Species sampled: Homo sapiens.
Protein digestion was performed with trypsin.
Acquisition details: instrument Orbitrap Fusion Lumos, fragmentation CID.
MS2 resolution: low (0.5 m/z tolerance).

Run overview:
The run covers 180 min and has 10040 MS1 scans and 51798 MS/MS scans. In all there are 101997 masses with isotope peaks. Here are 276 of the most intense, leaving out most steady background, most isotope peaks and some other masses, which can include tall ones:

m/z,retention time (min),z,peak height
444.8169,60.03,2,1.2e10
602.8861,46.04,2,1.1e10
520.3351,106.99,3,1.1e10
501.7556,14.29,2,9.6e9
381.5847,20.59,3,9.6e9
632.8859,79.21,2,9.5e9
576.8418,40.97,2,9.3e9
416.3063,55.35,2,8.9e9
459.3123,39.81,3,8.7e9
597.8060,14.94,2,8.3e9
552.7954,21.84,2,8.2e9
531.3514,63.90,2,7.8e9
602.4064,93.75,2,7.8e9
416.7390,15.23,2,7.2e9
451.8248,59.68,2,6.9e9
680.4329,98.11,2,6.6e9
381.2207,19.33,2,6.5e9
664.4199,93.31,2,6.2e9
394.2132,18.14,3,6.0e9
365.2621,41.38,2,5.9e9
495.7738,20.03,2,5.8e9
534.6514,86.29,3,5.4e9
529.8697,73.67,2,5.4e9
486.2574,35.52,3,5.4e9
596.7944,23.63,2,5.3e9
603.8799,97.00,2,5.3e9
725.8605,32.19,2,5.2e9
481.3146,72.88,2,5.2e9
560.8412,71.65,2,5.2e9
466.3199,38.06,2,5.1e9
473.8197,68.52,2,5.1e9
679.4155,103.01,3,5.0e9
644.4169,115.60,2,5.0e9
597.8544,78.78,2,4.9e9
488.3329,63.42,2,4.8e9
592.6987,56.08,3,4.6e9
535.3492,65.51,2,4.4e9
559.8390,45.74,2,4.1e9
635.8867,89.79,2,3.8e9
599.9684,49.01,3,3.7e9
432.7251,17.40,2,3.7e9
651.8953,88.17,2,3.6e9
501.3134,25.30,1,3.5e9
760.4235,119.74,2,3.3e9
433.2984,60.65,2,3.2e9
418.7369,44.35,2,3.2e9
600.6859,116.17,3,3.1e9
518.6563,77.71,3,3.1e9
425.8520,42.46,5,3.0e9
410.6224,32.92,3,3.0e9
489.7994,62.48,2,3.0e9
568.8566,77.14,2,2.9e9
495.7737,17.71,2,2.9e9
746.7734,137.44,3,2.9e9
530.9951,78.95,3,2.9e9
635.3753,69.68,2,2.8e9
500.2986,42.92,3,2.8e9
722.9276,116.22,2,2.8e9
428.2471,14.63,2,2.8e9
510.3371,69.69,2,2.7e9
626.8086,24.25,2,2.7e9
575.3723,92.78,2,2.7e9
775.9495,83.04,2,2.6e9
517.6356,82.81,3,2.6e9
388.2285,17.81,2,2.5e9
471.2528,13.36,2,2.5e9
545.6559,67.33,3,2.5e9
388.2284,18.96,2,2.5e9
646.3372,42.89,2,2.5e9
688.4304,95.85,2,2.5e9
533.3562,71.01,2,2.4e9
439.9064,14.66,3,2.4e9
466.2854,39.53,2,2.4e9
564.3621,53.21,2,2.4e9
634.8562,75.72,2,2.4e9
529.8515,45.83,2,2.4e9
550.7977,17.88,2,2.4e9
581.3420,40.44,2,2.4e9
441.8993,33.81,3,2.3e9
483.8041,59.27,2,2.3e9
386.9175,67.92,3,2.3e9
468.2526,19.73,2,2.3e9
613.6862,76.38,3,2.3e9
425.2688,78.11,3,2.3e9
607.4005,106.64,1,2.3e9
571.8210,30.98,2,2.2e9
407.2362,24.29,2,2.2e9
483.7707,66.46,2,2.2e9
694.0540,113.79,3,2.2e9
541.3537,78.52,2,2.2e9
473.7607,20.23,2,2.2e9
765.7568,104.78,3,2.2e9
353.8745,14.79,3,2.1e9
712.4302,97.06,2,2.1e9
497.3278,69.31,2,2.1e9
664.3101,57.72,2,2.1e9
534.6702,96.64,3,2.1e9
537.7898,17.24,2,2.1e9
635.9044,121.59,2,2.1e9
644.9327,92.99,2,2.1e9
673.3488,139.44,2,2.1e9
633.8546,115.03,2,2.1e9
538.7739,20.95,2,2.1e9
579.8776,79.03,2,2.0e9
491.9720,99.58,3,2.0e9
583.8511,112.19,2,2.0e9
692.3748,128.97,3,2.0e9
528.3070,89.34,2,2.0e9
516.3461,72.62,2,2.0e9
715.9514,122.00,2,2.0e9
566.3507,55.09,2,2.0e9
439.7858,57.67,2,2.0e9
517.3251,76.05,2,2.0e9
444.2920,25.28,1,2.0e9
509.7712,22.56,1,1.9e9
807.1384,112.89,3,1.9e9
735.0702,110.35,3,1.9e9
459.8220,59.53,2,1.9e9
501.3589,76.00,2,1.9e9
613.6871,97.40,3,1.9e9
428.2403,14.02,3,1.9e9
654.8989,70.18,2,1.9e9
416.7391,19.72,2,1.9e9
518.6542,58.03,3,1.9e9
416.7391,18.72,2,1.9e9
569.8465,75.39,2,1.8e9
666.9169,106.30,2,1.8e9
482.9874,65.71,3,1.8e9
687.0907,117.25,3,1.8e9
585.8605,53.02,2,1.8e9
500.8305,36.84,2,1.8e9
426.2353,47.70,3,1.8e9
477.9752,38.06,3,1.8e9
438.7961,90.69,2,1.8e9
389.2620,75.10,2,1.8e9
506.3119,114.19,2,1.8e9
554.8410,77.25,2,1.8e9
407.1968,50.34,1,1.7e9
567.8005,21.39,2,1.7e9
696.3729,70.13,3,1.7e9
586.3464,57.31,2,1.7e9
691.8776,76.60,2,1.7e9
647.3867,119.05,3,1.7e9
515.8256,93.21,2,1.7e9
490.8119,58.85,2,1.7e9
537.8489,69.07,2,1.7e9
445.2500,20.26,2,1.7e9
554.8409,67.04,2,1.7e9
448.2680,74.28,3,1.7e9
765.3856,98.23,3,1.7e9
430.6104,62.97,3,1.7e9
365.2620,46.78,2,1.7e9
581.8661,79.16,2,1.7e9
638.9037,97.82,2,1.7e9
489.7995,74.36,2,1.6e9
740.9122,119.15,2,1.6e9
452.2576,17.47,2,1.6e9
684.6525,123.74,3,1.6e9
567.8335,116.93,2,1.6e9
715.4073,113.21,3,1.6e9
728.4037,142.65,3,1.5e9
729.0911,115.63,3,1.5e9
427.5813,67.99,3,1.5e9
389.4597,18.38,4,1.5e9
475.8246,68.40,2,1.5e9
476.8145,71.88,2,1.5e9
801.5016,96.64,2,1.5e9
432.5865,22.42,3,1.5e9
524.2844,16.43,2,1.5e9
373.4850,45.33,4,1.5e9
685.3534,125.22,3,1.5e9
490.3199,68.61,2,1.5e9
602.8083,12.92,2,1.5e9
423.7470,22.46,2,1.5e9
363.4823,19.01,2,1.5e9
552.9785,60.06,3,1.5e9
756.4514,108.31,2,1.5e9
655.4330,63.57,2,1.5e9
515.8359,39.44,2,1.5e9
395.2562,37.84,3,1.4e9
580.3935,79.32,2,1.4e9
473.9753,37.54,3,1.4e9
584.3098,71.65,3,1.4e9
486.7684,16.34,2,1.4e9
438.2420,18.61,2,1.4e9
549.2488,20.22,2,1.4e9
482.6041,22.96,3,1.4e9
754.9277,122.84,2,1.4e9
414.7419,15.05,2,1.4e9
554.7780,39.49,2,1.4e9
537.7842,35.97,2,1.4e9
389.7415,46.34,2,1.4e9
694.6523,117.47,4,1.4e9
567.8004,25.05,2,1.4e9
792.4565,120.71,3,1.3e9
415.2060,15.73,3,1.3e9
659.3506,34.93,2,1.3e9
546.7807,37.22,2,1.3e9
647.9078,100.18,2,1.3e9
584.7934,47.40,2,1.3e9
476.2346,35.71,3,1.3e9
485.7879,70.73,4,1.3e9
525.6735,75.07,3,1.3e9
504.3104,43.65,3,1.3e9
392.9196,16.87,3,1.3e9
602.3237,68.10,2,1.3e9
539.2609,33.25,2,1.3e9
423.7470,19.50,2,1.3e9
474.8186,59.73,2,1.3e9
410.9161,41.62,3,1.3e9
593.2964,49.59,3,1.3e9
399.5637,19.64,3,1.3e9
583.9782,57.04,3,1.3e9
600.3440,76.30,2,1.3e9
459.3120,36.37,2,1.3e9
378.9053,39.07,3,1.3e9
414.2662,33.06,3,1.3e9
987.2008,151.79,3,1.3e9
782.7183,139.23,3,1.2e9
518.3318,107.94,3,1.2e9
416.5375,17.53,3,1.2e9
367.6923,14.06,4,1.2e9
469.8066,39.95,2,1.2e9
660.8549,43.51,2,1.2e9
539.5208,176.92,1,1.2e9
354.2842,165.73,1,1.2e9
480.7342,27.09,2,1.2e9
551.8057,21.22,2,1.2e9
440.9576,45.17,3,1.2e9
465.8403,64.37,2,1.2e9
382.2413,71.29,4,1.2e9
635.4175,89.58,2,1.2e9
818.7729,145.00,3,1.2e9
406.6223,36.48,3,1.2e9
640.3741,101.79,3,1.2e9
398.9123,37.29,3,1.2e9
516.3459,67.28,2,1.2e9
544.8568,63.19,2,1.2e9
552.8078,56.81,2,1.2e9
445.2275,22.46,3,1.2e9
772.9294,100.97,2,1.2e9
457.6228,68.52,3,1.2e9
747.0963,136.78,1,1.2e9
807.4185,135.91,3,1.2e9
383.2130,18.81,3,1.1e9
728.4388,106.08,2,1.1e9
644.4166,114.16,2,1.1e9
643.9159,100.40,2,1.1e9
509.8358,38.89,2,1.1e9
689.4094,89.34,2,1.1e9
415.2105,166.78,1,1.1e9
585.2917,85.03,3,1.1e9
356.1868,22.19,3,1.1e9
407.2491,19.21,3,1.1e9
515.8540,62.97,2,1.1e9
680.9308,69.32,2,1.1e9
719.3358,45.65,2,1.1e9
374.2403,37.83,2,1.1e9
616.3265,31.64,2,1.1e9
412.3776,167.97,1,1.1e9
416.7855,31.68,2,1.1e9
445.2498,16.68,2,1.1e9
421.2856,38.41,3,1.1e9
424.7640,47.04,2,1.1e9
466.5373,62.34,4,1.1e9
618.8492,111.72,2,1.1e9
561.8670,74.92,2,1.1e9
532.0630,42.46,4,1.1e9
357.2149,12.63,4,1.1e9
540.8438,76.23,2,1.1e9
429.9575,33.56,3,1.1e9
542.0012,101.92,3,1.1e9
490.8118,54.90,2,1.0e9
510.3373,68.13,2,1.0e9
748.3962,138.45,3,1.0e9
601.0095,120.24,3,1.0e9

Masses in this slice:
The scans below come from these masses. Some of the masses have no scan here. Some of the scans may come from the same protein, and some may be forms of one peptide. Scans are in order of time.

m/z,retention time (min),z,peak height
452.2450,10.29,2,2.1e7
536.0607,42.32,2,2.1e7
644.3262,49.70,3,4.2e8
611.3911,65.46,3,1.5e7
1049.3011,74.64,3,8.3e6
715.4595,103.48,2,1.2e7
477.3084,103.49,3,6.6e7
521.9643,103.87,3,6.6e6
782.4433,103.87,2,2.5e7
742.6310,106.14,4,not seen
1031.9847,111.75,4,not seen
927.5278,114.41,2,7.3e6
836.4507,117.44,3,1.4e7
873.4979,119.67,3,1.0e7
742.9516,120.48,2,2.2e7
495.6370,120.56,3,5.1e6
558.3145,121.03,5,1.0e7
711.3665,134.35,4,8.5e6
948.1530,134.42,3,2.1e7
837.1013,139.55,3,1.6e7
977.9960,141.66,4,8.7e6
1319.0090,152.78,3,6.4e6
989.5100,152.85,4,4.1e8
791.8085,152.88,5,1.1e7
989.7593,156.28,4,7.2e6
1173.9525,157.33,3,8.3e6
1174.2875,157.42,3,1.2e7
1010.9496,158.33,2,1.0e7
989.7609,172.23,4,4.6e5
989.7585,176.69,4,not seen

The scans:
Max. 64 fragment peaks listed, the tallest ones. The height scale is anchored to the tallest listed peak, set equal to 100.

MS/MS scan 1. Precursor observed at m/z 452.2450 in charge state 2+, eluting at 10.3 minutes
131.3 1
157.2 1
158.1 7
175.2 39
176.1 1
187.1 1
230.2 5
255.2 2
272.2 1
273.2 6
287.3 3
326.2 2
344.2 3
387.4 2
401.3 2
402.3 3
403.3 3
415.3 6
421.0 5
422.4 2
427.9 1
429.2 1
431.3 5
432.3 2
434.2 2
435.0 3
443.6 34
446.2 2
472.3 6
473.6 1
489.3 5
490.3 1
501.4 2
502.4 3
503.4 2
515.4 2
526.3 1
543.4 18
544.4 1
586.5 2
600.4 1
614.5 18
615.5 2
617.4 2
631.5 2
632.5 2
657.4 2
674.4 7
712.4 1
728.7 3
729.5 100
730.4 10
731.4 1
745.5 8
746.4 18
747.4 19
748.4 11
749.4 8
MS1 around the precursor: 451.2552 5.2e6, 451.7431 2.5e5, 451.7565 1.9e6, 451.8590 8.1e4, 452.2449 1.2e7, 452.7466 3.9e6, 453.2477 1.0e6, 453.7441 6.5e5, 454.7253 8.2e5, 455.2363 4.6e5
Peptide matches:
* [TMT6plex]-GQGAADR (prob. 99%)
Source protein: Emopamil-binding protein-like (EBPL, Q9BY08)
Identified fragments: 175.2: y1, 489.3: y5, 617.4: y6, 287.3: b1, 415.3: b2, 472.3: b3, 543.4: b4, 614.5: b5, 729.5: b6, 158.1: y1-NH3, 273.2: y2-NH3, 344.2: y3-NH3, 515.4: a4, 443.6: precursor-H2O(2+), 490.3: y5 13C, 544.4: b4 13C, 615.5: b5 13C, 730.4: b6 13C

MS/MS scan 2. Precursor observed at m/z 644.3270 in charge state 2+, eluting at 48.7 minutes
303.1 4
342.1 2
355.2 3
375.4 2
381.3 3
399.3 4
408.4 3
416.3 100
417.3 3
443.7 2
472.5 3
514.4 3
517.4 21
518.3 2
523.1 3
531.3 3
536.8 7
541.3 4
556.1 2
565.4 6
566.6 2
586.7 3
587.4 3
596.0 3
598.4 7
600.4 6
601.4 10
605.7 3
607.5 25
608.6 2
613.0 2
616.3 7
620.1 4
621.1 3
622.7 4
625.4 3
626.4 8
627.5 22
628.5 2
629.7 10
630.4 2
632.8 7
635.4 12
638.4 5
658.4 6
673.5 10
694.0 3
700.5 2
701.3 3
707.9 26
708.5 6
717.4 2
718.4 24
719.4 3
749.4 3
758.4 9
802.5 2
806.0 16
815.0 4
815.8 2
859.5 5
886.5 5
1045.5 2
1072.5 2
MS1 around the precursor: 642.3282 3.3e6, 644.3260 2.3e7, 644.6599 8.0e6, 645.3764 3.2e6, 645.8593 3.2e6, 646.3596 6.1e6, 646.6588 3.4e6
Peptide matches: no peptide assigned

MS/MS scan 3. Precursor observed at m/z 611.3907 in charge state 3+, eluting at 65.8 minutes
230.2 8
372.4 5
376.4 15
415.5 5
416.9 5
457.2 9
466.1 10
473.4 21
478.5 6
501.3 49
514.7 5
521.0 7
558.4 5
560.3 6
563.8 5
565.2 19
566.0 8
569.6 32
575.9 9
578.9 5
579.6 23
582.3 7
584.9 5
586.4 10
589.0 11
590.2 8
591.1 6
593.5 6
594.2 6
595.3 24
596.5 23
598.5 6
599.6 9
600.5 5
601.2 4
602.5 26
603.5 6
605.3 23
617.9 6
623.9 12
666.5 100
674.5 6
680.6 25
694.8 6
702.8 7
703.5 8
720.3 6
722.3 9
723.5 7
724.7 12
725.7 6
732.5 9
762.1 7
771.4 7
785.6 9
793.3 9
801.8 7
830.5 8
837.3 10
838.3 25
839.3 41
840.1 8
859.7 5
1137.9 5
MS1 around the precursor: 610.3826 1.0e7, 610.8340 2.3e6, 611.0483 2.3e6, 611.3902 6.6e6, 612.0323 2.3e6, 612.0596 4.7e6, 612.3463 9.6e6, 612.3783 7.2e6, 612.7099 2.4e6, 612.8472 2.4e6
Peptide matches:
* [TMT6plex]-AAEPPPPK[TMT6plex]IPK[TMT6plex] (prob. 99%)
Source protein: Cyclin-K (CCNK, O75909)
Identified fragments: 376.4: y1, 473.4: y2, 586.4: y3, 521.0: y5(2+), 1137.9: y6, 569.6: y6(2+), 617.9: y7(2+), 666.5: y8(2+), 372.4: b2, 501.3: b3, 598.5: b4, 623.9: b8(2+), 680.6: b9(2+)

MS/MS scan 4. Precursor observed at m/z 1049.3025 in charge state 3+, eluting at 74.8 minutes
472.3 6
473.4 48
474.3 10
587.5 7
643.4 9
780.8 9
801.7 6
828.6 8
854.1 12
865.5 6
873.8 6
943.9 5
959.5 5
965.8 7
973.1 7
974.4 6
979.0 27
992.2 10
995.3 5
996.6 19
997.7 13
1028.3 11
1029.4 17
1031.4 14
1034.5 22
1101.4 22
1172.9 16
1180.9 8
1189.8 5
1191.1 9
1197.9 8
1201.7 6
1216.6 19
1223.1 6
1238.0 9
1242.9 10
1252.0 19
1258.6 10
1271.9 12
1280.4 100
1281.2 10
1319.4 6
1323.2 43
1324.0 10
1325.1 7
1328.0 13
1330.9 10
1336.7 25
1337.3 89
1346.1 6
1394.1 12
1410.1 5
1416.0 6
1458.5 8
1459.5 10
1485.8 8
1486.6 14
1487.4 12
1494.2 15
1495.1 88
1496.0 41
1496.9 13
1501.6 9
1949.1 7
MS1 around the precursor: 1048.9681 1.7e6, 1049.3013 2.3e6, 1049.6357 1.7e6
Peptide matches:
* [TMT6plex]-K[TMT6plex]K[TMT6plex]PRPPPALGPEETSASAGLPK[TMT6plex] picked at isotope +1 (prob. 99%)
Source protein: Protein SET (SET, Q01105)
Identified fragments: 473.4: y2, 643.4: y4, 801.7: y6, 959.5: y8, 1189.8: y10, 1416.0: y12, 974.4: y18(2+), 1101.4: y20(2+), 587.5: b1, 1197.9: b4, 780.8: b8(2+), 865.5: b10(2+), 979.0: b12(2+), 1172.9: b16(2+), 1216.6: b17(2+), 1252.0: b18(2+), 854.1: b19(3+), 1336.7: b20(2+), 1180.9: b4-NH3, 1242.9: b18-H2O(2+), 1328.0: b20-H2O(2+), 1034.5: b13-H2O(2+) or b13-NH3(2+), 474.3: y2 13C

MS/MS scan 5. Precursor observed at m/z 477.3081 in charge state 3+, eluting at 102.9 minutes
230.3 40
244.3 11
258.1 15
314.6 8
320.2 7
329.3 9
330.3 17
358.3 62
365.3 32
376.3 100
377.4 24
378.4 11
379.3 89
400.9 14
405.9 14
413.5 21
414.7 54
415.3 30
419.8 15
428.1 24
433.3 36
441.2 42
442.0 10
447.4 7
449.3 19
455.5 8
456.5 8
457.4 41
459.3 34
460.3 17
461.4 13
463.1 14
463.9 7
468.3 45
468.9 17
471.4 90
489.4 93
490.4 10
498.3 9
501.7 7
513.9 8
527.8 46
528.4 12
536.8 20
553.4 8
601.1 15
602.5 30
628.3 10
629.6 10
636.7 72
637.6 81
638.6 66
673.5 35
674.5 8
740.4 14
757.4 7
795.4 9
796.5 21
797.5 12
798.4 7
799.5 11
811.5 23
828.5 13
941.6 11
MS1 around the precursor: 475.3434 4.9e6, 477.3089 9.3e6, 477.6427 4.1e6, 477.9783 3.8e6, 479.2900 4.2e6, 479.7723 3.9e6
Peptide matches:
* [TMT6plex]-RELEALLK[TMT6plex] (prob. 99%)
Source protein: Dihydroorotate dehydrogenase (quinone), mitochondrial (DHODH, Q02127)
Identified fragments: 376.3: y1, 489.4: y2, 602.5: y3, 673.5: y4, 258.1: b2(2+), 628.3: b3, 757.4: b4, 379.3: b4(2+), 828.5: b5, 414.7: b5(2+), 941.6: b6, 527.8: b7(2+), 498.3: b2-NH3, 405.9: b5-H2O(2+), 358.3: a1 or y1-H2O, 377.4: y1 13C, 490.4: y2 13C, 674.5: y4 13C

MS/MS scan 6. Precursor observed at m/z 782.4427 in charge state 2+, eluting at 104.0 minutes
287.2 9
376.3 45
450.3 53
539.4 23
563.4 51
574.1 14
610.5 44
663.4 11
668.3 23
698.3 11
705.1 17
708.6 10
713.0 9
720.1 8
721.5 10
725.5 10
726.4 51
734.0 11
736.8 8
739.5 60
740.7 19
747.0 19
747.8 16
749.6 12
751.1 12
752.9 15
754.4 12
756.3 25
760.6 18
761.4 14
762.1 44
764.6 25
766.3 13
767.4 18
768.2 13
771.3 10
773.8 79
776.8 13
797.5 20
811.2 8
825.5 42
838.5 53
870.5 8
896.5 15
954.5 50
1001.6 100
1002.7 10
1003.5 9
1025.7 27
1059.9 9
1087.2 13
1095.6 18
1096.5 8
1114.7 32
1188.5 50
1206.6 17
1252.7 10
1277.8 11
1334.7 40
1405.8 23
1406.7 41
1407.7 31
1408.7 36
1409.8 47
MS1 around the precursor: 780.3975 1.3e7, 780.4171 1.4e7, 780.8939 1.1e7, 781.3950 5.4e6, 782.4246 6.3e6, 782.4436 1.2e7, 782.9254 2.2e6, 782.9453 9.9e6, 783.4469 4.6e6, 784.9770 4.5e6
Peptide matches:
* [TMT6plex]-GYIYVEAYK[TMT6plex] (prob. 99%)
Source protein: Transcription elongation factor SPT5 (SUPT5H, O00267)
Identified fragments: 376.3: y1, 539.4: y2, 610.5: y3, 739.5: y4, 838.5: y5, 1001.6: y6, 1114.7: y7, 1277.8: y8, 287.2: b1, 450.3: b2, 563.4: b3, 726.4: b4, 825.5: b5, 954.5: b6, 1025.7: b7, 1188.5: b8, 721.5: y4-H2O, 797.5: a5, 773.8: precursor-H2O(2+), 740.7: y4 13C, 1002.7: y6 13C

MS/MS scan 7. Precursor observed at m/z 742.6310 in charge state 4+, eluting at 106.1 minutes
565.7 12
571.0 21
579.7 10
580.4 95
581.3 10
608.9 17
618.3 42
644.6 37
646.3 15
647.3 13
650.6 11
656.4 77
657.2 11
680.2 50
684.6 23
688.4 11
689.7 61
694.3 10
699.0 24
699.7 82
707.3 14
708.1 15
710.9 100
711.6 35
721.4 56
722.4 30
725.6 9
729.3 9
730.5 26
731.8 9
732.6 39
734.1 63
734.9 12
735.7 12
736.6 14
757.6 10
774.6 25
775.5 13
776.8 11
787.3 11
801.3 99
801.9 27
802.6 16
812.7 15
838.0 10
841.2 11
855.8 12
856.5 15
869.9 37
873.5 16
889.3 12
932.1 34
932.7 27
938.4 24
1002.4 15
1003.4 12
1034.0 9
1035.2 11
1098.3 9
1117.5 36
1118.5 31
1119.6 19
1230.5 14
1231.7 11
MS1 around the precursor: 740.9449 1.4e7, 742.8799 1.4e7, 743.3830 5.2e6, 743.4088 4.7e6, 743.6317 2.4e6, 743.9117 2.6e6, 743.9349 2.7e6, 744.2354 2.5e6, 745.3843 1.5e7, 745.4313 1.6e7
Peptide matches:
* [TMT6plex]-GEK[TMT6plex]EQQEAIEHIDEVQNEIDR (prob. 99%)
Source protein: Protein SET (SET, Q01105) (or a close relative)
Identified fragments: 646.3: y5, 774.6: y6, 873.5: y7, 1002.4: y8, 1117.5: y9, 1230.5: y10, 684.6: y11(2+), 841.2: y14(2+), 689.7: y17(3+), 732.6: y18(3+), 644.6: b7(2+), 680.2: b8(2+), 736.6: b9(2+), 801.3: b10(2+), 869.9: b11(2+), 656.4: b13(3+), 932.1: b20(3+), 775.5: y6 13C, 1003.4: y8 13C, 1118.5: y9 13C

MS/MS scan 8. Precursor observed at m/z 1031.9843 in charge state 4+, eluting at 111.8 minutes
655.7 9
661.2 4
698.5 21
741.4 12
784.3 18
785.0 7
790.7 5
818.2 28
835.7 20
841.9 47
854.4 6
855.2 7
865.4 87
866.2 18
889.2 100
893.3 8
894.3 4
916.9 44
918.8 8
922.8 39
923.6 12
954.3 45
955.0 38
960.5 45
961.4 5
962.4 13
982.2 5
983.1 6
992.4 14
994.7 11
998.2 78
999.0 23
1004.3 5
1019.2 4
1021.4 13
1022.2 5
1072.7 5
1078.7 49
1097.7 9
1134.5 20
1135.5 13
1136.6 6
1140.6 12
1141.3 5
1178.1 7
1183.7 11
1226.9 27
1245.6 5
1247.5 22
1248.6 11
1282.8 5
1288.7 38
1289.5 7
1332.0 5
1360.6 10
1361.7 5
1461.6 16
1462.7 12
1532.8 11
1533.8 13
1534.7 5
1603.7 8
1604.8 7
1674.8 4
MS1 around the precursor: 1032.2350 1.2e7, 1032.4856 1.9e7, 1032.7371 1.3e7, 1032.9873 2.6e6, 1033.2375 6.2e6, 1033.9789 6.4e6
Peptide matches:
* [TMT6plex]-RAAC[Carbamidomethyl]EQLHQQQQQQQEETAAATLLLQGEEEGEED (prob. 99%)
Source protein: Transcriptional activator protein Pur-alpha (PURA, Q00577)
Identified fragments: 893.3: y8, 1021.4: y9, 1134.5: y10, 1247.5: y11, 1360.6: y12, 1461.6: y13, 1532.8: y14, 1603.7: y15, 1674.8: y16, 790.7: b11(2+), 854.4: b12(2+), 918.8: b13(2+), 784.3: b17(3+), 841.9: b19(3+), 865.4: b20(3+), 889.2: b21(3+), 922.8: b22(3+), 960.5: b23(3+), 998.2: b24(3+), 1078.7: b26(3+), 1140.6: b28(3+), 1004.3: y9-NH3, 818.2: y7-H2O or b18(3+), 894.3: y8 13C, 1022.2: y9 13C, 1135.5: y10 13C, 1248.6: y11 13C, 1361.7: y12 13C, 1462.7: y13 13C, 1604.8: y15 13C

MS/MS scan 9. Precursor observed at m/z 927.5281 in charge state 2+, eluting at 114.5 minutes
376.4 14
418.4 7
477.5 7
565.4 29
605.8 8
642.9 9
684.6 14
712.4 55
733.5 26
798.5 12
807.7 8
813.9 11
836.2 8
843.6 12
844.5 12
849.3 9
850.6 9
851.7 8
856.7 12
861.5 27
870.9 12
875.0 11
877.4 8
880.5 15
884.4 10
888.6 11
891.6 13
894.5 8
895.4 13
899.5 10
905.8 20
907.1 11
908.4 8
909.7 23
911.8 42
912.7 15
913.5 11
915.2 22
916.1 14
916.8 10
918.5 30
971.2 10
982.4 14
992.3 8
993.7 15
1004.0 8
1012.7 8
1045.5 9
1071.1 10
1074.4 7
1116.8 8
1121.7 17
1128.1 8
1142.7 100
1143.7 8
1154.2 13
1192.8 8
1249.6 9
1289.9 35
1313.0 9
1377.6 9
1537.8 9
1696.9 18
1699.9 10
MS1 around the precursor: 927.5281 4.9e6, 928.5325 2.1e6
Peptide matches:
* [TMT6plex]-STFFPALQGAQTK[TMT6plex] (prob. 99%)
Source protein: Tryptophan--tRNA ligase, cytoplasmic (WARS1, P23381)
Identified fragments: 376.4: y1, 477.5: y2, 733.5: y5, 861.5: y6, 1142.7: y9, 1289.9: y10, 1537.8: y12, 418.4: b2, 565.4: b3, 712.4: b4, 880.5: b6, 993.7: b7, 1121.7: b8, 1249.6: b10, 844.5: y6-NH3, 918.5: precursor-H2O(2+), 1143.7: y9 13C

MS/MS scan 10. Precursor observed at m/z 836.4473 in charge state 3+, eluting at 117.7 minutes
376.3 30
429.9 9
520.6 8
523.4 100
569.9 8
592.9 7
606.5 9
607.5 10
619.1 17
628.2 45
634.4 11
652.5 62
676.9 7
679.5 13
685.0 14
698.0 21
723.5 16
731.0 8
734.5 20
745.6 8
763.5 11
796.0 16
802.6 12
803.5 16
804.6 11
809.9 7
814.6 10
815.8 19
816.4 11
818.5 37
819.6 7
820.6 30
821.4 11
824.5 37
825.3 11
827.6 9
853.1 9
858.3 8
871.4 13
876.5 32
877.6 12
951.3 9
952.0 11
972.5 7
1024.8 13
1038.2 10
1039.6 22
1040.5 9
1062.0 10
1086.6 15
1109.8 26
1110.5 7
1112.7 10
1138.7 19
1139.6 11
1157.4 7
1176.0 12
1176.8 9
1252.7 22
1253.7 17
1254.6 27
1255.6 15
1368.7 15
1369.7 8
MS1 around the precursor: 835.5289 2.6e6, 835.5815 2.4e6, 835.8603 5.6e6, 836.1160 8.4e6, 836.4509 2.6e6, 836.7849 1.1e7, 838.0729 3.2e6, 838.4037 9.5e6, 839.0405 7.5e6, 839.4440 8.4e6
Peptide matches:
* [TMT6plex]-VGLYTIYVNPANTHQFAVGGR picked at isotope +1 (prob. 75%)
* [TMT6plex]-VGLYTIYVN[Deamidated]PANTHQFAVGGR (prob. 15%)
Deamidation and a 13C precursor both add about 1 Da.
Source protein: DDB1- and CUL4-associated factor 8 (DCAF8, Q5TAQ9)
Identified fragments, assuming the first: 606.5: y6, 871.4: y8, 972.5: y9, 1086.6: y10, 1254.6: y12, 628.2: y12(2+), 1368.7: y13, 685.0: y13(2+), 815.8: y15(2+), 763.5: b5, 876.5: b6, 1039.6: b7, 520.6: b7(2+), 1138.7: b8, 569.9: b8(2+), 1252.7: b9, 818.5: b13(2+), 951.3: b15(2+), 1024.8: b16(2+), 1109.8: b18(2+), 634.4: a4, 734.5: y14(2+) or y7, 877.6: b6 13C, 1040.5: b7 13C, 1139.6: b8 13C, 1253.7: b9 13C, 1255.6: y12 13C, 1369.7: y13 13C

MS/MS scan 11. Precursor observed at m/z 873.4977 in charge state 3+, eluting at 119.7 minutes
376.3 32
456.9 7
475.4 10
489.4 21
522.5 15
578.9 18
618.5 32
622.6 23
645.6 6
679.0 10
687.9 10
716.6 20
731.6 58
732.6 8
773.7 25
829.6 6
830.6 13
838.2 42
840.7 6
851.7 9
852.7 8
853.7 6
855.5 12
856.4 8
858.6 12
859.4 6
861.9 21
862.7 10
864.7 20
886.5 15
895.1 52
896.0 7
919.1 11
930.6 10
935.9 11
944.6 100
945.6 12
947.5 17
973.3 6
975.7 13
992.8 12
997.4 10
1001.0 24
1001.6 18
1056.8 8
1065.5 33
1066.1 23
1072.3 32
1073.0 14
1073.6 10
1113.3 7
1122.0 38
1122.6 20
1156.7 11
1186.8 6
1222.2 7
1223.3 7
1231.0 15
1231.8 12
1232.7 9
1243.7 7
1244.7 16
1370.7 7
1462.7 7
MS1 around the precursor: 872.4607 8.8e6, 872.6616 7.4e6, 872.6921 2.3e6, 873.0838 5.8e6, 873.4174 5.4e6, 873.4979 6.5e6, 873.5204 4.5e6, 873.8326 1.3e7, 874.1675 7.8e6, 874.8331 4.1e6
Peptide matches:
* [TMT6plex]-EK[TMT6plex]PVMISMGNENVLEIK[TMT6plex] (prob. 99%)
Source protein: Hepatocyte growth factor receptor (MET, P08581)
Identified fragments: 376.3: y1, 489.4: y2, 618.5: y3, 731.6: y4, 830.6: y5, 944.6: y6, 1073.6: y7, 1244.7: y9, 1462.7: y11, 716.6: b2, 456.9: b4(2+), 522.5: b5(2+), 1156.7: b6, 578.9: b6(2+), 1243.7: b7, 622.6: b7(2+), 687.9: b8(2+), 773.7: b10(2+), 838.2: b11(2+), 895.1: b12(2+), 1001.0: b14(2+), 1065.5: b15(2+), 679.0: b8-H2O(2+), 1113.3: b16-H2O(2+), 1122.0: b16(2+) or y16-H2O(2+), 732.6: y4 13C, 945.6: y6 13C

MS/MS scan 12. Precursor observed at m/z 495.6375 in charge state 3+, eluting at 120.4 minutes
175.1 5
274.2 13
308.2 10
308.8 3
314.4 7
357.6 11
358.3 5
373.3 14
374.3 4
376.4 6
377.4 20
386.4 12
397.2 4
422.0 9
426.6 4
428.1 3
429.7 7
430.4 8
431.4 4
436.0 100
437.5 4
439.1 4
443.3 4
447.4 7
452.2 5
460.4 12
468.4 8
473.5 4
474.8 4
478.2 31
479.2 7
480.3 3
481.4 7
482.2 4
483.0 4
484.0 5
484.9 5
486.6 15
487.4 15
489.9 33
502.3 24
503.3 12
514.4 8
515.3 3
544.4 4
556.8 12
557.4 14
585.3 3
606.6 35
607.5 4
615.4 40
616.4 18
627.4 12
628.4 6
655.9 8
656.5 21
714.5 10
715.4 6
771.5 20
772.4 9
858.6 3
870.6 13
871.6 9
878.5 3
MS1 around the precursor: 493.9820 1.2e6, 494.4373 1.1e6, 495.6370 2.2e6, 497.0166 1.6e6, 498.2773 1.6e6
Peptide matches:
* [TMT6plex]-NVALSGVLEVVR (prob. 99%)
Source protein: E3 ubiquitin-protein ligase TRIM65 (TRIM65, Q6PJ69)
Identified fragments: 175.1: y1, 274.2: y2, 373.3: y3, 502.3: y4, 615.4: y5, 308.2: y5(2+), 858.6: y8, 429.7: y8(2+), 486.6: y9(2+), 443.3: b2, 514.4: b3, 627.4: b4, 870.6: b7, 436.0: b7(2+), 556.8: b9(2+), 606.6: b10(2+), 655.9: b11(2+), 377.4: b6-H2O(2+) or y7-H2O(2+), 386.4: y7(2+) or b6(2+), 714.5: y6 or b5, 771.5: y7 or b6, 489.9: precursor-H2O(3+), 374.3: y3 13C, 515.3: b3 13C, 616.4: y5 13C, 628.4: b4 13C, 871.6: b7 13C

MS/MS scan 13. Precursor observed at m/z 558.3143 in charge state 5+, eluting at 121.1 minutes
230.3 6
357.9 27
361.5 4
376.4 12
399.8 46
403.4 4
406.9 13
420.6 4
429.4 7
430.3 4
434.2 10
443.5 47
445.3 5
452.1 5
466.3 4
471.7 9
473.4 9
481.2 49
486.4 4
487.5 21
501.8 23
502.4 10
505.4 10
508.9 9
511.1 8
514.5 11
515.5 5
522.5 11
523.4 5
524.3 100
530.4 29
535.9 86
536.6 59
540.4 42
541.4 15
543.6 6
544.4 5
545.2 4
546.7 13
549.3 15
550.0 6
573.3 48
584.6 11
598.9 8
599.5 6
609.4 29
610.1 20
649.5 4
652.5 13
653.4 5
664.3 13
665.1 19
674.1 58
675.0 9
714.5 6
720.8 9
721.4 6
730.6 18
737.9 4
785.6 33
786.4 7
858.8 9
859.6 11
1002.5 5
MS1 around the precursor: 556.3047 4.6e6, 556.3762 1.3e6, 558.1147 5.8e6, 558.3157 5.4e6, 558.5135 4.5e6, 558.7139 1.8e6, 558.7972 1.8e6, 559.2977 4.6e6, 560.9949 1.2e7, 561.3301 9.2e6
Peptide matches:
* [TMT6plex]-HEDLK[TMT6plex]DMLEFPAQELRK[TMT6plex] picked at isotope +1 (prob. 99%)
Source protein: Transcription elongation factor SPT5 (SUPT5H, O00267)
Identified fragments: 376.4: y1, 535.9: y7(2+), 609.4: y8(2+), 406.9: y8(3+), 674.1: y9(2+), 730.6: y10(2+), 598.9: b6(2+), 664.3: b7(2+), 720.8: b8(2+), 481.2: b8(3+), 785.6: b9(2+), 524.3: b9(3+), 858.8: b10(2+), 573.3: b10(3+), 487.5: y6(2+) or y10(3+)

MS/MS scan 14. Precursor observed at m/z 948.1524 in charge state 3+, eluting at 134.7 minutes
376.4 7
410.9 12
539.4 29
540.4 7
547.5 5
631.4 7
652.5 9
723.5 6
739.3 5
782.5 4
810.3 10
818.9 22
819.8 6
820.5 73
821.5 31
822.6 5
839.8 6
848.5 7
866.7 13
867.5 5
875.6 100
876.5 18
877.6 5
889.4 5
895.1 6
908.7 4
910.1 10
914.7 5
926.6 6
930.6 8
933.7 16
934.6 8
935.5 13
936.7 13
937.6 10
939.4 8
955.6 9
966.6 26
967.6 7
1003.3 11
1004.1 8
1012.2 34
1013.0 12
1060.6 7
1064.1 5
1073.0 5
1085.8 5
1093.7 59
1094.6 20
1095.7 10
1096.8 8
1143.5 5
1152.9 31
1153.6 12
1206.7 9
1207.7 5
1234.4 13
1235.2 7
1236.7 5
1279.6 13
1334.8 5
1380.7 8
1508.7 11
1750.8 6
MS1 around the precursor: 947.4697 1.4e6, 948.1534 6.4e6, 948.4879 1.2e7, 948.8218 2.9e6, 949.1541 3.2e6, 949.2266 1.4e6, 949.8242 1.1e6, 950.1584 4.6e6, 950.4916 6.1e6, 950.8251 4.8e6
Peptide matches:
* [TMT6plex]-SEEC[Carbamidomethyl]LSGTWTQQIC[Carbamidomethyl]LPAIYK[TMT6plex] (prob. 99%)
Source protein: Hepatocyte growth factor receptor (MET, P08581)
Identified fragments: 376.4: y1, 539.4: y2, 652.5: y3, 723.5: y4, 820.5: y5, 410.9: y5(2+), 933.7: y6, 1093.7: y7, 1206.7: y8, 1334.8: y9, 782.5: y11(2+), 848.5: b5, 935.5: b6, 1279.6: b9, 1380.7: b10, 1508.7: b11, 818.9: b12(2+), 955.6: b14(2+), 1012.2: b15(2+), 1060.6: b16(2+), 1152.9: b18(2+), 1234.4: b19(2+), 1003.3: b15-H2O(2+), 866.7: y12-H2O(2+) or b13-H2O(2+), 875.6: y12(2+) or b13(2+), 540.4: y2 13C, 821.5: y5 13C, 934.6: y6 13C, 1094.6: y7 13C, 1207.7: y8 13C

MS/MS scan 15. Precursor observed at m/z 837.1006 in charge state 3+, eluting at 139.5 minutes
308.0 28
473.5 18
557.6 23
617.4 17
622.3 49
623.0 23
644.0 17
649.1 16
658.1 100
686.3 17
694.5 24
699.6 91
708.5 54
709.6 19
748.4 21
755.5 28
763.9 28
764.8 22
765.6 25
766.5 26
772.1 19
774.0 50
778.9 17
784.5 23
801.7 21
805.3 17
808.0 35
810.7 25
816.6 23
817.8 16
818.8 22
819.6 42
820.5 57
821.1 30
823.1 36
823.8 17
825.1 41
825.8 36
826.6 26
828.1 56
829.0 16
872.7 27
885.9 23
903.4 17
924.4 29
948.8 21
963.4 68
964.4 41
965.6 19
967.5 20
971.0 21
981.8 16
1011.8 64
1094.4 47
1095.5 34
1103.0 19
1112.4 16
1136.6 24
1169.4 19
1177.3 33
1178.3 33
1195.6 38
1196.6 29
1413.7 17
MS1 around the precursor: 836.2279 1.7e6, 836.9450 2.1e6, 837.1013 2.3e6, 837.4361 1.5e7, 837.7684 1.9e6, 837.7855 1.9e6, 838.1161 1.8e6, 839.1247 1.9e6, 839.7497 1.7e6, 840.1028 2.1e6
Peptide matches:
* [TMT6plex]-LRDVLSSNEATMQSMESLLR (prob. 99%)
Source protein: Myomegalin (PDE4DIP, Q5VU43)
Identified fragments: 617.4: y5, 748.4: y6, 963.4: y8, 1094.4: y9, 1195.6: y10, 755.5: y13(2+), 948.8: y17(2+), 308.0: b3(2+), 622.3: b9(2+), 658.1: b10(2+), 708.5: b11(2+), 774.0: b12(2+), 1011.8: b16(2+), 964.4: y8 13C, 1095.5: y9 13C, 1196.6: y10 13C

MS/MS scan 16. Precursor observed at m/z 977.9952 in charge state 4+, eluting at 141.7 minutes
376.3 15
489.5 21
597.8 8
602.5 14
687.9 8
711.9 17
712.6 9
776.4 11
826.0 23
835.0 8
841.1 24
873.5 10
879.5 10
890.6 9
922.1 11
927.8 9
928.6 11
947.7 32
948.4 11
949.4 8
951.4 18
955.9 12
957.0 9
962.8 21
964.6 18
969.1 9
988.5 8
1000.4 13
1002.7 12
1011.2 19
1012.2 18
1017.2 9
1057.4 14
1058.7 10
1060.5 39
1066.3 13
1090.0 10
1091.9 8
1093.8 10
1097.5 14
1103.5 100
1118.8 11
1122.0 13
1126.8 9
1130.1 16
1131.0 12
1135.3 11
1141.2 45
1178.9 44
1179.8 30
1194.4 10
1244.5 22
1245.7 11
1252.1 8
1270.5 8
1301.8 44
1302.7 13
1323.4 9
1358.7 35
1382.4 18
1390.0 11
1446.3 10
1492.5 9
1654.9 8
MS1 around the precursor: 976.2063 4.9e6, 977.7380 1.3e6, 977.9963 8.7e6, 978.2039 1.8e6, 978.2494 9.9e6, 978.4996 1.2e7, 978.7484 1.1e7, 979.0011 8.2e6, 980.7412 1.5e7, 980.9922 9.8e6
Peptide matches:
* [TMT6plex]-EQQEAIEHIDEVQN[Deamidated]EIDRLNEQASEEILK[TMT6plex] (prob. 40%)
* [TMT6plex]-EQQEAIEHIDEVQ[Deamidated]NEIDRLNEQASEEILK[TMT6plex] (prob. 35%)
* [TMT6plex]-EQQEAIEHIDEVQNEIDRLN[Deamidated]EQASEEILK[TMT6plex] (prob. 20%)
The site of the modification is ambiguous.
Source protein: Protein SET (SET, Q01105)
Identified fragments, assuming the first: 376.3: y1, 489.5: y2, 602.5: y3, 947.7: y6, 1390.0: y10, 1066.3: y16(2+), 1130.1: y17(2+), 1244.5: y19(2+), 1301.8: y20(2+), 1358.7: y21(2+), 928.6: b6, 597.8: b8(2+), 711.9: b10(2+), 776.4: b11(2+), 826.0: b12(2+), 841.1: b19(3+), 1382.4: b21(2+), 922.1: b21(3+), 1446.3: b22(2+), 1060.5: b25(3+), 1103.5: b26(3+), 1141.2: b27(3+), 1178.9: b28(3+), 835.0: b19-H2O(3+)

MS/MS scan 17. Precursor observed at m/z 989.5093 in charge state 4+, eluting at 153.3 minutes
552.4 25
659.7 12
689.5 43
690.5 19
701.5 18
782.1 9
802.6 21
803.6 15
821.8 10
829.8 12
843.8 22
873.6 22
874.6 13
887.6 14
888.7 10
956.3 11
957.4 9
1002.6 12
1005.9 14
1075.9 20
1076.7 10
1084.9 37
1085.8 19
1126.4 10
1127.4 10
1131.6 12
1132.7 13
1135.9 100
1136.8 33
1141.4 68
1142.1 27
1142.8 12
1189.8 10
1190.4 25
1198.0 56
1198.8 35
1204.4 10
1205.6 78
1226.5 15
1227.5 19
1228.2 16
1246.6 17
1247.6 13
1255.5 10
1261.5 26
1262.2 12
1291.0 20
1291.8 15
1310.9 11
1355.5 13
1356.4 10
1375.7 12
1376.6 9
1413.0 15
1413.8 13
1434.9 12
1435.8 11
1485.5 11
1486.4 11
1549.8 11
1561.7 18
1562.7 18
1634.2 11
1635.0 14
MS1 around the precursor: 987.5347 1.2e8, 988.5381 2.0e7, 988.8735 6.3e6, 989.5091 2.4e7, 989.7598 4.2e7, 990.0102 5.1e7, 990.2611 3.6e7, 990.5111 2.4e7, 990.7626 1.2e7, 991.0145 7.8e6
Peptide matches:
* [TMT6plex]-IPNFWVTTFVNHPQVSALLGEEDEEALHYLTR (prob. 99%)
Source protein: Protein SET (SET, Q01105)
Identified fragments: 552.4: y4, 689.5: y5, 802.6: y6, 873.6: y7, 1002.6: y8, 1131.6: y9, 1246.6: y10, 1375.7: y11, 1561.7: y13, 1135.9: y20(2+), 1204.4: y21(2+), 1310.9: y23(2+), 1485.5: y26(2+), 701.5: b4, 887.6: b5, 843.8: b12(2+), 956.3: b14(2+), 1005.9: b15(2+), 1084.9: b17(2+), 1141.4: b18(2+), 1198.0: b19(2+), 1226.5: b20(2+), 1291.0: b21(2+), 1355.5: b22(2+), 1413.0: b23(2+), 1634.2: b27(2+), 1434.9: y25(2+) or b10, 690.5: y5 13C, 874.6: y7 13C, 888.7: b5 13C, 1247.6: y10 13C, 1376.6: y11 13C, 1562.7: y13 13C

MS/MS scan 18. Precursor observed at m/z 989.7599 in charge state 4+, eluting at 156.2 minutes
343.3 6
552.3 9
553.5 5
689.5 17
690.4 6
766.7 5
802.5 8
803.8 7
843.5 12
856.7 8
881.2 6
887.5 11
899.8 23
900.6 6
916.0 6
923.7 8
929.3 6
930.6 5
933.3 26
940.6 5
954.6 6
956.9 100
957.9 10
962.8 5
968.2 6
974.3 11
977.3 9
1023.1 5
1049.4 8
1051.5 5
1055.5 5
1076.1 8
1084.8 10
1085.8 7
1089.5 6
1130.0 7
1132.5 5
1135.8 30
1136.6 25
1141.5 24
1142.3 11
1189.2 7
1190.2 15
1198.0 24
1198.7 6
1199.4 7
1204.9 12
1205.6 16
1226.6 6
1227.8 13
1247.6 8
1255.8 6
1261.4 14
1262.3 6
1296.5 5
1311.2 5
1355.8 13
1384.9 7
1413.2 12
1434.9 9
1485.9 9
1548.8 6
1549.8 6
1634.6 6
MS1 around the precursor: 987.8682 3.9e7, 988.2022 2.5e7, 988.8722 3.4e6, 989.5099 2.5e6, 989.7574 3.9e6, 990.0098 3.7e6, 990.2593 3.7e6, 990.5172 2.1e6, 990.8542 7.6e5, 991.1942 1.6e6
Against scan 17, the neutral mass is about 1.00 Da heavier. Recurring here: that scan's b23(2+), b27(2+), y4, y5, y6, y21(2+), y23(2+) and y26(2+).
Peptide matches:
* [TMT6plex]-IPNFWVTTFVNHPQ[Deamidated]VSALLGEEDEEALHYLTR (prob. 55%)
* [TMT6plex]-IPNFWVTTFVN[Deamidated]HPQVSALLGEEDEEALHYLTR (prob. 30%)
* [TMT6plex]-IPNFWVTTFVNHPQVSALLGEEDEEALHYLTR picked at isotope +1 (prob. 10%)
Source protein: Protein SET (SET, Q01105)
Identified fragments, assuming the first: 552.3: y4, 689.5: y5, 802.5: y6, 1023.1: y18(2+), 1204.9: y21(2+), 1311.2: y23(2+), 1384.9: y24(2+), 923.7: y24(3+), 1485.9: y26(2+), 1205.6: y31(3+), 343.3: b1, 887.5: b5, 1434.9: b10, 1548.8: b11, 843.5: b12(2+), 956.9: b14(2+), 1141.5: b18(2+), 1198.0: b19(2+), 1355.8: b22(2+), 1413.2: b23(2+), 1634.6: b27(2+), 1190.2: b29(3+), 1227.8: b30(3+), 1076.1: b17-H2O(2+), 1189.2: b19-H2O(2+), 1135.8: b28(3+) or y20(2+), 1261.4: b31(3+) or y22(2+), 690.4: y5 13C, 1549.8: b11 13C

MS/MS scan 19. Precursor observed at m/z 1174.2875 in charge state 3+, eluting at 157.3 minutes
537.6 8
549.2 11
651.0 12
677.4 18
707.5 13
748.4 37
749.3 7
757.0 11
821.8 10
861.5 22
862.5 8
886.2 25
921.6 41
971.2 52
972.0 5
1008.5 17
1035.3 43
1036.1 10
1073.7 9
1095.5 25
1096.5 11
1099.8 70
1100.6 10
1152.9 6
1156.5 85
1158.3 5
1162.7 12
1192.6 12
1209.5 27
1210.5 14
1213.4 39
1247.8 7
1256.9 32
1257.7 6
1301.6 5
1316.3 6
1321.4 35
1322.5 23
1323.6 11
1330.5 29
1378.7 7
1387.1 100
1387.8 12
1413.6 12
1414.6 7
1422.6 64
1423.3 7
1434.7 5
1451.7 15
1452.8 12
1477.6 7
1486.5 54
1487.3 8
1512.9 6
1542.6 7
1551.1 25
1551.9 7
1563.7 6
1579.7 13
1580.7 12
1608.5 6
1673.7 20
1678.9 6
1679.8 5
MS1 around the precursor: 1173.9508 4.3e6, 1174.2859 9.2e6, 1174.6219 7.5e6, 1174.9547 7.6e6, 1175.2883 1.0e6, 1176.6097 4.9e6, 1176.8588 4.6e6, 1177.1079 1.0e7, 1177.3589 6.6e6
Peptide matches:
* [TMT6plex]-K[TMT6plex]LNSGDNLIVEEAVQELNSFLAQENMR picked at isotope +1 (prob. 95%)
Source protein: E3 ubiquitin-protein ligase BRE1A (RNF20, Q5VTR2)
Identified fragments: 549.2: y4, 677.4: y5, 748.4: y6, 861.5: y7, 1008.5: y8, 1095.5: y9, 1209.5: y10, 1451.7: y12, 1579.7: y13, 1678.9: y14, 1073.7: b6, 537.6: b6(2+), 651.0: b8(2+), 707.5: b9(2+), 1512.9: b10, 757.0: b10(2+), 821.8: b11(2+), 886.2: b12(2+), 921.6: b13(2+), 971.2: b14(2+), 1035.3: b15(2+), 1099.8: b16(2+), 1156.5: b17(2+), 1213.4: b18(2+), 1256.9: b19(2+), 1330.5: b20(2+), 1387.1: b21(2+), 1422.6: b22(2+), 1486.5: b23(2+), 1551.1: b24(2+), 1673.7: b26(2+), 1192.6: y10-NH3, 1434.7: y12-NH3, 1158.3: y20-H2O(2+), 1247.8: b19-H2O(2+), 1321.4: b20-H2O(2+), 749.3: y6 13C, 862.5: y7 13C, 1096.5: y9 13C, 1210.5: y10 13C, 1452.8: y12 13C, 1580.7: y13 13C, 1679.8: y14 13C

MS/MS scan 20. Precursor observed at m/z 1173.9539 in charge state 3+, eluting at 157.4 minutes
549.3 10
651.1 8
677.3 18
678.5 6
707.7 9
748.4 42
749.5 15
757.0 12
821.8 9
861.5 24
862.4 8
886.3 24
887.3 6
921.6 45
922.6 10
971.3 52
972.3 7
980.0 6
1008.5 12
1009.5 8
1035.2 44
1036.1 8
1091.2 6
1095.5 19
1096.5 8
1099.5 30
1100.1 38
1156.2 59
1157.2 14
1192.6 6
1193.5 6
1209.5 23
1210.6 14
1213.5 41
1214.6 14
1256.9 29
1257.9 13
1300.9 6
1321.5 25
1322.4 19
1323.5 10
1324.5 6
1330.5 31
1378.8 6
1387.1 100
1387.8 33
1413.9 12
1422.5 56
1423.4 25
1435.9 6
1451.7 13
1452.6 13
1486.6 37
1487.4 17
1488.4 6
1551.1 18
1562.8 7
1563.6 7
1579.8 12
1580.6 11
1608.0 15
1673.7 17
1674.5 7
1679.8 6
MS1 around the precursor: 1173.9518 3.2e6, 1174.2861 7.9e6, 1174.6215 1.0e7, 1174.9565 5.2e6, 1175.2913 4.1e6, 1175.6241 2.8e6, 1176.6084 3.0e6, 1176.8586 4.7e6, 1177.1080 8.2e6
Peptide matches:
* [TMT6plex]-K[TMT6plex]LNSGDNLIVEEAVQELNSFLAQENMR (prob. 99%)
Source protein: E3 ubiquitin-protein ligase BRE1A (RNF20, Q5VTR2)
Identified fragments: 549.3: y4, 677.3: y5, 748.4: y6, 861.5: y7, 1008.5: y8, 1095.5: y9, 1209.5: y10, 1451.7: y12, 1579.8: y13, 651.1: b8(2+), 1413.9: b9, 707.7: b9(2+), 757.0: b10(2+), 821.8: b11(2+), 886.3: b12(2+), 921.6: b13(2+), 971.3: b14(2+), 1035.2: b15(2+), 1099.5: b16(2+), 1156.2: b17(2+), 1213.5: b18(2+), 1256.9: b19(2+), 1330.5: b20(2+), 1387.1: b21(2+), 1422.5: b22(2+), 1486.6: b23(2+), 1551.1: b24(2+), 1608.0: b25(2+), 1673.7: b26(2+), 1192.6: y10-NH3, 1562.8: y13-NH3, 678.5: y5 13C, 749.5: y6 13C, 862.4: y7 13C, 1009.5: y8 13C, 1096.5: y9 13C, 1210.6: y10 13C, 1452.6: y12 13C, 1563.6: y13-NH3 13C, 1580.6: y13 13C

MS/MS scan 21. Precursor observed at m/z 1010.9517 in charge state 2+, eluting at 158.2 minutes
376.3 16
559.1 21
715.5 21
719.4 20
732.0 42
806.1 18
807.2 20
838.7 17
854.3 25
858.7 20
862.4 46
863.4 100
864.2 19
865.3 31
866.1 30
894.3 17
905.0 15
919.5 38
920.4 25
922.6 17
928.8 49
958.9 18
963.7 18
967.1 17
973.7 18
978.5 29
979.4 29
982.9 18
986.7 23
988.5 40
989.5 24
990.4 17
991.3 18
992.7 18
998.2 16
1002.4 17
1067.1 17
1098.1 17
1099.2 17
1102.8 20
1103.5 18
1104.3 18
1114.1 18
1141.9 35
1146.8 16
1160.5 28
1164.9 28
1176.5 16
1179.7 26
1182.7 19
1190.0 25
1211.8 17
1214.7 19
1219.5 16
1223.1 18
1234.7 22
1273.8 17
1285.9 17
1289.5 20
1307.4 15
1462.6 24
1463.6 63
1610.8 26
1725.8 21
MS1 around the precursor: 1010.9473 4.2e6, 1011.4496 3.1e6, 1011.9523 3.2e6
Peptide matches:
* [TMT6plex]-EGGAGGGFGSPMDIFDMF (prob. 80%)
* anything else (prob. 20%)
Source protein: DnaJ homolog subfamily A member 1 (DNAJA1, P31689), if the peptide is right
Identified fragments: 559.1: y4, 715.5: b7, 862.4: b8, 919.5: b9, 1103.5: b11, 1234.7: b12, 1462.6: b14, 988.5: b10-H2O, 920.4: b9 13C, 989.5: b10-H2O 13C

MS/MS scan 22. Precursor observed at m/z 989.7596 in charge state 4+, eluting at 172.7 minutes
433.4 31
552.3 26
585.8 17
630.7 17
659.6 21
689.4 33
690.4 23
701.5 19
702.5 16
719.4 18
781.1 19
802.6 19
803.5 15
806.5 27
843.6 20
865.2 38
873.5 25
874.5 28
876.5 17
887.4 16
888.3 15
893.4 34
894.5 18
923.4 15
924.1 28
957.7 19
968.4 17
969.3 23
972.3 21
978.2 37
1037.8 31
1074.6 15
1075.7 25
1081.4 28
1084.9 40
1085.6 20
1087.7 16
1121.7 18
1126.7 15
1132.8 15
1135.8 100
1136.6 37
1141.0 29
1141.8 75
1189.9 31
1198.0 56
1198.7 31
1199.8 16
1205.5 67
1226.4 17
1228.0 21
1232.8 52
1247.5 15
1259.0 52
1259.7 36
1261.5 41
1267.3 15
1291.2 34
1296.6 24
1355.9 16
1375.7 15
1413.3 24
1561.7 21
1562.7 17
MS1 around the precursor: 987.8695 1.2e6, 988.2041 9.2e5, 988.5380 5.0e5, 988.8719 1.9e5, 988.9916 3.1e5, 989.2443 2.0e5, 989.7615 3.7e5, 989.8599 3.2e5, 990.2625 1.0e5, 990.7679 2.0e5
Peptide matches:
* [TMT6plex]-IPNFWVTTFVN[Deamidated]HPQVSALLGEEDEEALHYLTR (prob. 35%)
* [TMT6plex]-IPNFWVTTFVNHPQVSALLGEEDEEALHYLTR picked at isotope +1 (prob. 25%)
* [TMT6plex]-IPNFWVTTFVNHPQ[Deamidated]VSALLGEEDEEALHYLTR (prob. 20%)
* [TMT6plex]-IPN[Deamidated]FWVTTFVNHPQVSALLGEEDEEALHYLTR (prob. 10%)
Source protein: Protein SET (SET, Q01105)
Identified fragments, assuming the first: 552.3: y4, 689.4: y5, 802.6: y6, 873.5: y7, 1375.7: y11, 1561.7: y13, 1205.5: y31(3+), 701.5: b4, 887.4: b5, 1084.9: b17(2+), 1141.8: b18(2+), 1198.0: b19(2+), 1291.2: b21(2+), 1355.9: b22(2+), 1413.3: b23(2+), 1126.7: y20-H2O(2+), 1132.8: b18-H2O(2+), 1135.8: y20(2+) or b28(3+), 1261.5: y22(2+) or b31(3+), 1562.7: y13 13C

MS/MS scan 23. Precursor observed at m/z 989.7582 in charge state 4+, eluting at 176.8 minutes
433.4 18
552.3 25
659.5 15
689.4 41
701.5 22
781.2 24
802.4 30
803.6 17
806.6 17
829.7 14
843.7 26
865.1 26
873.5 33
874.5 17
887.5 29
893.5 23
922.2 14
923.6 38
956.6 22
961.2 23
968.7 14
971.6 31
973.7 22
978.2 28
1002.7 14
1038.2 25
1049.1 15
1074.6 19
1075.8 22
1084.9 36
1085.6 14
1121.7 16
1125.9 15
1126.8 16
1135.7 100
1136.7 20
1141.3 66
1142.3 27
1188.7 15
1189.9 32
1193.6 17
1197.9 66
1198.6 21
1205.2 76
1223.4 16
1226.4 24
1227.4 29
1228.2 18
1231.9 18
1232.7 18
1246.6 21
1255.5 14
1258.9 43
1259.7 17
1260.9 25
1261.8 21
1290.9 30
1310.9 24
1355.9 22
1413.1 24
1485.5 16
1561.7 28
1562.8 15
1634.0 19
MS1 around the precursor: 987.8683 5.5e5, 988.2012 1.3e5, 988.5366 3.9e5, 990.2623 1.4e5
Peptide matches:
* [TMT6plex]-IPNFWVTTFVNHPQVSALLGEEDEEALHYLTR picked at isotope +1 (prob. 60%)
* [TMT6plex]-IPNFWVTTFVN[Deamidated]HPQVSALLGEEDEEALHYLTR (prob. 20%)
* [TMT6plex]-IPNFWVTTFVNHPQ[Deamidated]VSALLGEEDEEALHYLTR (prob. 5%)
* anything else (prob. 15%)
Source protein: Protein SET (SET, Q01105)
Identified fragments, assuming the first: 552.3: y4, 689.4: y5, 802.4: y6, 873.5: y7, 1246.6: y10, 1561.7: y13, 973.7: y17(2+), 1135.7: y20(2+), 1310.9: y23(2+), 923.6: y24(3+), 1485.5: y26(2+), 1085.6: y28(3+), 1205.2: y31(3+), 701.5: b4, 887.5: b5, 1188.7: b8, 843.7: b12(2+), 1049.1: b16(2+), 1084.9: b17(2+), 1141.3: b18(2+), 1197.9: b19(2+), 1226.4: b20(2+), 1290.9: b21(2+), 1413.1: b23(2+), 1634.0: b27(2+), 1189.9: b29(3+), 1075.8: b17-H2O(2+), 803.6: y6 13C, 874.5: y7 13C, 1562.8: y13 13C

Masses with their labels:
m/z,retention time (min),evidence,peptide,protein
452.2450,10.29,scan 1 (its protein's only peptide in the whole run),[TMT6plex]-GQGAADR,EBPL (rests on one peptide)
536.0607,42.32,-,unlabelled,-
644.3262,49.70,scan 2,unlabelled,-
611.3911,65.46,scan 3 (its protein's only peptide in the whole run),[TMT6plex]-AAEPPPPK[TMT6plex]IPK[TMT6plex],CCNK (rests on one peptide)
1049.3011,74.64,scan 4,[TMT6plex]-K[TMT6plex]K[TMT6plex]PRPPPALGPEETSASAGLPK[TMT6plex] picked at isotope +1,SET
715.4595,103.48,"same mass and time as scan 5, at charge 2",[TMT6plex]-RELEALLK[TMT6plex],DHODH
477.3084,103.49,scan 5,[TMT6plex]-RELEALLK[TMT6plex],DHODH
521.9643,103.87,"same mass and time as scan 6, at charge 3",[TMT6plex]-GYIYVEAYK[TMT6plex],SUPT5H
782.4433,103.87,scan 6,[TMT6plex]-GYIYVEAYK[TMT6plex],SUPT5H
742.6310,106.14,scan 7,[TMT6plex]-GEK[TMT6plex]EQQEAIEHIDEVQNEIDR,SET (or a close relative)
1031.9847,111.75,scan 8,[TMT6plex]-RAAC[Carbamidomethyl]EQLHQQQQQQQEETAAATLLLQGEEEGEED,PURA
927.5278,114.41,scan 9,[TMT6plex]-STFFPALQGAQTK[TMT6plex],WARS1
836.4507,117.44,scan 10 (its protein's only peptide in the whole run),[TMT6plex]-VGLYTIYVNPANTHQFAVGGR picked at isotope +1 (uncertain),DCAF8 (rests on one peptide)
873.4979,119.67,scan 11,[TMT6plex]-EK[TMT6plex]PVMISMGNENVLEIK[TMT6plex],MET
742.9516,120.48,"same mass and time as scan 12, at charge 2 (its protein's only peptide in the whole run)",[TMT6plex]-NVALSGVLEVVR,TRIM65 (rests on one peptide)
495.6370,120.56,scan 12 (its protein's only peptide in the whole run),[TMT6plex]-NVALSGVLEVVR,TRIM65 (rests on one peptide)
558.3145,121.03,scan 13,[TMT6plex]-HEDLK[TMT6plex]DMLEFPAQELRK[TMT6plex] picked at isotope +1,SUPT5H
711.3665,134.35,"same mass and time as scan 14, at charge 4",[TMT6plex]-SEEC[Carbamidomethyl]LSGTWTQQIC[Carbamidomethyl]LPAIYK[TMT6plex],MET
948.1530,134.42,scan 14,[TMT6plex]-SEEC[Carbamidomethyl]LSGTWTQQIC[Carbamidomethyl]LPAIYK[TMT6plex],MET
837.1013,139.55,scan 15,[TMT6plex]-LRDVLSSNEATMQSMESLLR,PDE4DIP
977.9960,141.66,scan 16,[TMT6plex]-EQQEAIEHIDEVQN[Deamidated]EIDRLNEQASEEILK[TMT6plex] (site uncertain),SET
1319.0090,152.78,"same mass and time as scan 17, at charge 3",[TMT6plex]-IPNFWVTTFVNHPQVSALLGEEDEEALHYLTR,SET
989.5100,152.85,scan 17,[TMT6plex]-IPNFWVTTFVNHPQVSALLGEEDEEALHYLTR,SET
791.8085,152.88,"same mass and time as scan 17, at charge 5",[TMT6plex]-IPNFWVTTFVNHPQVSALLGEEDEEALHYLTR,SET
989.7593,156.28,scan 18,[TMT6plex]-IPNFWVTTFVNHPQ[Deamidated]VSALLGEEDEEALHYLTR (modification uncertain),SET
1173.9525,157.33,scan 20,[TMT6plex]-K[TMT6plex]LNSGDNLIVEEAVQELNSFLAQENMR,RNF20
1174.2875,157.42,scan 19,[TMT6plex]-K[TMT6plex]LNSGDNLIVEEAVQELNSFLAQENMR picked at isotope +1,RNF20
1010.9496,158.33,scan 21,[TMT6plex]-EGGAGGGFGSPMDIFDMF (uncertain),"DNAJA1, if the peptide is right"
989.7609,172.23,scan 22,[TMT6plex]-IPNFWVTTFVN[Deamidated]HPQVSALLGEEDEEALHYLTR (modification uncertain),SET
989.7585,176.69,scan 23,[TMT6plex]-IPNFWVTTFVNHPQVSALLGEEDEEALHYLTR picked at isotope +1 (modification uncertain),SET

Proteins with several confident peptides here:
- Scans 4, 7, 16, 17, 18, 22 and 23: 4 peptides of Protein SET (SET, Q01105). These scans cover residues 14-35, 37-68 and 91-122 of its 290 residues. 1 of the peptides could also come from a close relative.
- Scans 6 and 13: 2 peptides of Transcription elongation factor SPT5 (SUPT5H, O00267). These scans cover residues 223-231 and 454-470 of its 1087 residues.
- Scans 11 and 14: 2 peptides of Hepatocyte growth factor receptor (MET, P08581). These scans cover residues 548-567 and 845-861 of its 1390 residues.